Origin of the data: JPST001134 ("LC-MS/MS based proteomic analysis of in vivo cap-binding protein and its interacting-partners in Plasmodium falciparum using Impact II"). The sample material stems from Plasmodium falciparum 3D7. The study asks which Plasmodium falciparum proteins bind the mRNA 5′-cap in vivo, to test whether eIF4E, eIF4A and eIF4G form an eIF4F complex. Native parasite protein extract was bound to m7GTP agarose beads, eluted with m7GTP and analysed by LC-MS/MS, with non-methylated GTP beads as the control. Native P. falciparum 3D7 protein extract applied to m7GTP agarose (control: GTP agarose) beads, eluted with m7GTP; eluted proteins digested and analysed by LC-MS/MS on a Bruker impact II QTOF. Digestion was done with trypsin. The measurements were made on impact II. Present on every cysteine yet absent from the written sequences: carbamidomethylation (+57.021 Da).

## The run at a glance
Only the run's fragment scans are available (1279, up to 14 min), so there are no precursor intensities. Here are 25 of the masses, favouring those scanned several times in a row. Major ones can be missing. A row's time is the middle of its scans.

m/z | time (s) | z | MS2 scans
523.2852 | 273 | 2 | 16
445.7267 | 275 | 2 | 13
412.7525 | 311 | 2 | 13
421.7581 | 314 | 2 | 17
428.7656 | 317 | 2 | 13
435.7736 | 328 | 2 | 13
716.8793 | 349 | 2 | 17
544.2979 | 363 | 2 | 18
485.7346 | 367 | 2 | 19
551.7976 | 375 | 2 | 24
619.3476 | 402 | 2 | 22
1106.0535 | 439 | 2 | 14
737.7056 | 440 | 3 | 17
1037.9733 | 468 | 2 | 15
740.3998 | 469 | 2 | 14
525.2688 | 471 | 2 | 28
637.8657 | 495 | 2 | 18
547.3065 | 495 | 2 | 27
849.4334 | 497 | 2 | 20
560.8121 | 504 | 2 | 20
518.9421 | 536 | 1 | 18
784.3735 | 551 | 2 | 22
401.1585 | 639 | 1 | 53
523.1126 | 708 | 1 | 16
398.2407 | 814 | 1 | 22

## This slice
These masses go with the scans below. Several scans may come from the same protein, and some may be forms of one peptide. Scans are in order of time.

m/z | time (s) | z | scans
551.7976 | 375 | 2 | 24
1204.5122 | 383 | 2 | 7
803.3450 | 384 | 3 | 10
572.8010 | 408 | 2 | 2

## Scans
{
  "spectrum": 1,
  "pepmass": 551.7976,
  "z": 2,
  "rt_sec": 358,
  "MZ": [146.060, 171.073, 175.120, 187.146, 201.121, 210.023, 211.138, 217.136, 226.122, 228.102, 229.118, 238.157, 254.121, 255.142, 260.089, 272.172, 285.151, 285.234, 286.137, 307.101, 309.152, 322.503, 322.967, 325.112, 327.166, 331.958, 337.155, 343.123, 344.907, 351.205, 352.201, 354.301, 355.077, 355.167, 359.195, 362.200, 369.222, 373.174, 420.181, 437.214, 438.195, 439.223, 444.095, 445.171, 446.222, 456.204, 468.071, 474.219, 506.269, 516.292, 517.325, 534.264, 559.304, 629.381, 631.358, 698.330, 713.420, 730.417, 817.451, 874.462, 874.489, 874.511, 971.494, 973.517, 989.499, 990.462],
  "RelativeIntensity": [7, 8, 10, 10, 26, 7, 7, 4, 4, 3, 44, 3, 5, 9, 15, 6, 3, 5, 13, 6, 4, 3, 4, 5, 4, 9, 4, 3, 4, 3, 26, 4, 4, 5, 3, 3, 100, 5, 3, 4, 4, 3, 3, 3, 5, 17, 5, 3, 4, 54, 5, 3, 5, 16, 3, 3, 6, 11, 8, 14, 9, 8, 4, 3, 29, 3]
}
Leading candidate: IDGSTIFPPR (99%)
Ion assignments: y1+ 175.120, a2+ 201.121, b2+ 229.118, y2-NH3+ 255.142, int(DGS) 260.089, y2+ 272.172, b3+ 286.137, y3-NH3+ 352.201, b4-H2O+ 355.167, int(GSTI) 359.195, y3+ 369.222, b4+ 373.174, a5+ 446.222, b5-H2O+ 456.204, b5+ 474.219, y4+ 516.292, y5+ 629.381, y6+ 730.417, y7+ 817.451, y8+ 874.489, y9-H2O+ 971.494, y9+ 989.499

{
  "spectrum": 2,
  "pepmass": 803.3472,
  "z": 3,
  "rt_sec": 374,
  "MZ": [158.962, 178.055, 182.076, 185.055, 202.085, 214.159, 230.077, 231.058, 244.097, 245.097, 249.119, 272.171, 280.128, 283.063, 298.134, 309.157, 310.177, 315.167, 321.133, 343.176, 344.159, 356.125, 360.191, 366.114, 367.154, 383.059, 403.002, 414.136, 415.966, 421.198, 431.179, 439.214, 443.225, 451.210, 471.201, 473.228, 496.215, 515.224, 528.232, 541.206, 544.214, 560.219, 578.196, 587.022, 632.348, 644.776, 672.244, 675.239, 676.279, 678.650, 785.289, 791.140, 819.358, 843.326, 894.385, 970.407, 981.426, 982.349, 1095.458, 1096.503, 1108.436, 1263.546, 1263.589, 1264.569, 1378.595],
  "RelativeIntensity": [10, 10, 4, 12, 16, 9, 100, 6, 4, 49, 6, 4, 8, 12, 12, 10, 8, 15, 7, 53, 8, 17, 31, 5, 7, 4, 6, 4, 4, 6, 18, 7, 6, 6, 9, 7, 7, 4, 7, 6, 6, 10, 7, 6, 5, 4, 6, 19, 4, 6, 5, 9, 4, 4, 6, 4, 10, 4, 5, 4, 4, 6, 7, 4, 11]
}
Leading candidate: DNIQPM[+15.9949]WEDPANSGGGHFEYK (85%)
Ion assignments: a2+ 202.085, b2+ 230.077, y2+ 310.177, a3+ 315.167, y3+ 439.214, int(GHFE) 471.201, int(PM[+15.9949]WE) 560.219, int(PM[+15.9949]WED) 675.239, y9+ 981.426, y12+ 1263.589, y13+ 1378.595

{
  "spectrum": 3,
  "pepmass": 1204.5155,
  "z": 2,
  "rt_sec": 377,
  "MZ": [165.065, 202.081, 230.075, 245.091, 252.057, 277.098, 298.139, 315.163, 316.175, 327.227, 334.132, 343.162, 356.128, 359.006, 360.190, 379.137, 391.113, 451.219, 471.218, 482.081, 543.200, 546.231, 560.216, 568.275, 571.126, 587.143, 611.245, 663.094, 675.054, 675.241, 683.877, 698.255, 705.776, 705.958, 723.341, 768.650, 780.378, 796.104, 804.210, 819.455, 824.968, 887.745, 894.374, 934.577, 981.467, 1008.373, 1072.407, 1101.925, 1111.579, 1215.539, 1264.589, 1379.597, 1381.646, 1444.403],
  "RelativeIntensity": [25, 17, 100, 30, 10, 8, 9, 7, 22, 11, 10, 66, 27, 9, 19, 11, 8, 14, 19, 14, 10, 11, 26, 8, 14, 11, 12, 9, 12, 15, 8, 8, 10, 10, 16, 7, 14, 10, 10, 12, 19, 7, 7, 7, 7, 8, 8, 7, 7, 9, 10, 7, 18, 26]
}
Leading candidate: DNIQPM[+15.9949]WEDPANSGGGHFEYK (85%)
Ion assignments: a2+ 202.081, b2+ 230.075, a3+ 315.163, b3+ 343.162, b4+ 471.218, int(PM[+15.9949]WE) 560.216, b5+ 568.275, int(PM[+15.9949]WED) 675.241, y5+ 723.341, y6+ 780.378

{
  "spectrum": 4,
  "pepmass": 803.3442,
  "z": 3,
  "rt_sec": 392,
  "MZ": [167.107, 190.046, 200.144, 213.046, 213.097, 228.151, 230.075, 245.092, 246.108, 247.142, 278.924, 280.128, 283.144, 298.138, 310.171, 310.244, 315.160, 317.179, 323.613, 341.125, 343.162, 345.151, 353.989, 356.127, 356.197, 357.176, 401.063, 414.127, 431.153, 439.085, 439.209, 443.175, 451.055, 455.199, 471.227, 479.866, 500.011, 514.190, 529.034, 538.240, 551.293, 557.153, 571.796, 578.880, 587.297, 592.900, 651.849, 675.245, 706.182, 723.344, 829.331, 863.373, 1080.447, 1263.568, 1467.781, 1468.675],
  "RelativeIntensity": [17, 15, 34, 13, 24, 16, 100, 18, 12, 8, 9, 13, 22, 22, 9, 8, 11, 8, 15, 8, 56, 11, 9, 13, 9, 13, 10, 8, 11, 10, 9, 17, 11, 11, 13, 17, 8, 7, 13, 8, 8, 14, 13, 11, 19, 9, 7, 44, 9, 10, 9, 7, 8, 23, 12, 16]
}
Same neutral mass as scan 3, at another charge and at about the same time. Shared peaks include scan 3's b2+, b3+, b4+ and y5+.
Leading candidate: DNIQPM[+15.9949]WEDPANSGGGHFEYK (85%)
Ion assignments: b2+ 230.075, y2+ 310.171, a3+ 315.160, b3+ 343.162, int(WED) 431.153, b4+ 471.227, int(PM[+15.9949]WED) 675.245, y5+ 723.344, y12+ 1263.568

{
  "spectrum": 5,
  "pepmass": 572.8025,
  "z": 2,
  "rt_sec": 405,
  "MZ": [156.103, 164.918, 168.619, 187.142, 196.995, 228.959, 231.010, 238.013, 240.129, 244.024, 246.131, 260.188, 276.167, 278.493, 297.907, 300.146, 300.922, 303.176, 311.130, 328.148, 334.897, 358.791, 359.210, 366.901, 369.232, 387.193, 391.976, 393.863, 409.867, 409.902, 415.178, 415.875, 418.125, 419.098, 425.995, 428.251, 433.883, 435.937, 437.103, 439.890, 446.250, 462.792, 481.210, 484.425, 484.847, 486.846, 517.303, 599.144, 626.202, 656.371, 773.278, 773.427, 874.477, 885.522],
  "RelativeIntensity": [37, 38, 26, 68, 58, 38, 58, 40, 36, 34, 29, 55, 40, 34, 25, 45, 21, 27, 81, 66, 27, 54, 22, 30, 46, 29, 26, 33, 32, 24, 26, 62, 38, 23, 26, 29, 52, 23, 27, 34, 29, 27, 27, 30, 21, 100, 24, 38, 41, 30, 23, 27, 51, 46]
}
Leading candidate: [+42.0106]-IDGSTIFPPR (40%)
Ion assignments: b1+ 156.103, b3+ 328.148, b4+ 415.178, y8+ 874.477

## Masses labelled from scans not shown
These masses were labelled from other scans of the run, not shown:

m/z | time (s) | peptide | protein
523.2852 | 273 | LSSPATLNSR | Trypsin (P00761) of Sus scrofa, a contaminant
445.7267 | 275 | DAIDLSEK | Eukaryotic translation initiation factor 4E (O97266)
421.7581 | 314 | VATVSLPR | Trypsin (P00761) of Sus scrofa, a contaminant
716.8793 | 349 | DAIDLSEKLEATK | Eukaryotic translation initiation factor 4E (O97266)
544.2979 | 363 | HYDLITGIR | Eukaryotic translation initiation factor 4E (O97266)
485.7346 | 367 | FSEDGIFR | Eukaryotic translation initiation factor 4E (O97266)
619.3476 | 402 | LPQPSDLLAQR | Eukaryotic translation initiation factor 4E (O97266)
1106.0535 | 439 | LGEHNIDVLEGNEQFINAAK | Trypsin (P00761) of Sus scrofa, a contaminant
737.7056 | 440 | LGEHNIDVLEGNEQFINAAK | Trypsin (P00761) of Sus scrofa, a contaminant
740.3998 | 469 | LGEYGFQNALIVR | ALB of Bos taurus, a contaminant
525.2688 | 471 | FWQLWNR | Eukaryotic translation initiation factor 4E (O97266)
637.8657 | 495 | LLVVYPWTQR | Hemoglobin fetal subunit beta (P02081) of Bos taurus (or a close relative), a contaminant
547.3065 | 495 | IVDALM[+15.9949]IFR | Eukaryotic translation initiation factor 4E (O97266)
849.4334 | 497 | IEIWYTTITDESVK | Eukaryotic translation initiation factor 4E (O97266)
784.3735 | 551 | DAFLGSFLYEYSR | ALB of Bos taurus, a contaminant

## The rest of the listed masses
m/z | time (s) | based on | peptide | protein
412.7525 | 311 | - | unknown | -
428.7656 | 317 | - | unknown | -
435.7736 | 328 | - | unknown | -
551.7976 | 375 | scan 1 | IDGSTIFPPR | Eukaryotic translation initiation factor 4E (O97266)
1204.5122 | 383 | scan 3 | DNIQPM[+15.9949]WEDPANSGGGHFEYK | Eukaryotic translation initiation factor 4E (O97266)
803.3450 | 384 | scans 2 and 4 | DNIQPM[+15.9949]WEDPANSGGGHFEYK | Eukaryotic translation initiation factor 4E (O97266)
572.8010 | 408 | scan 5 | [+42.0106]-IDGSTIFPPR (only a guess) | Eukaryotic translation initiation factor 4E (O97266), if the peptide is right
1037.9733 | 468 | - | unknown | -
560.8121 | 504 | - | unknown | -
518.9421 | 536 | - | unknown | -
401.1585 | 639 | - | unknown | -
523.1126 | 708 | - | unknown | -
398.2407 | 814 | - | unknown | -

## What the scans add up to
- Scans 1, 2, 3 and 4: 2 peptides of Eukaryotic translation initiation factor 4E (PF3D7_0315100, O97266). These scans cover residues 109-129 and 209-218 of its 227 residues. Scan 5 may belong here too.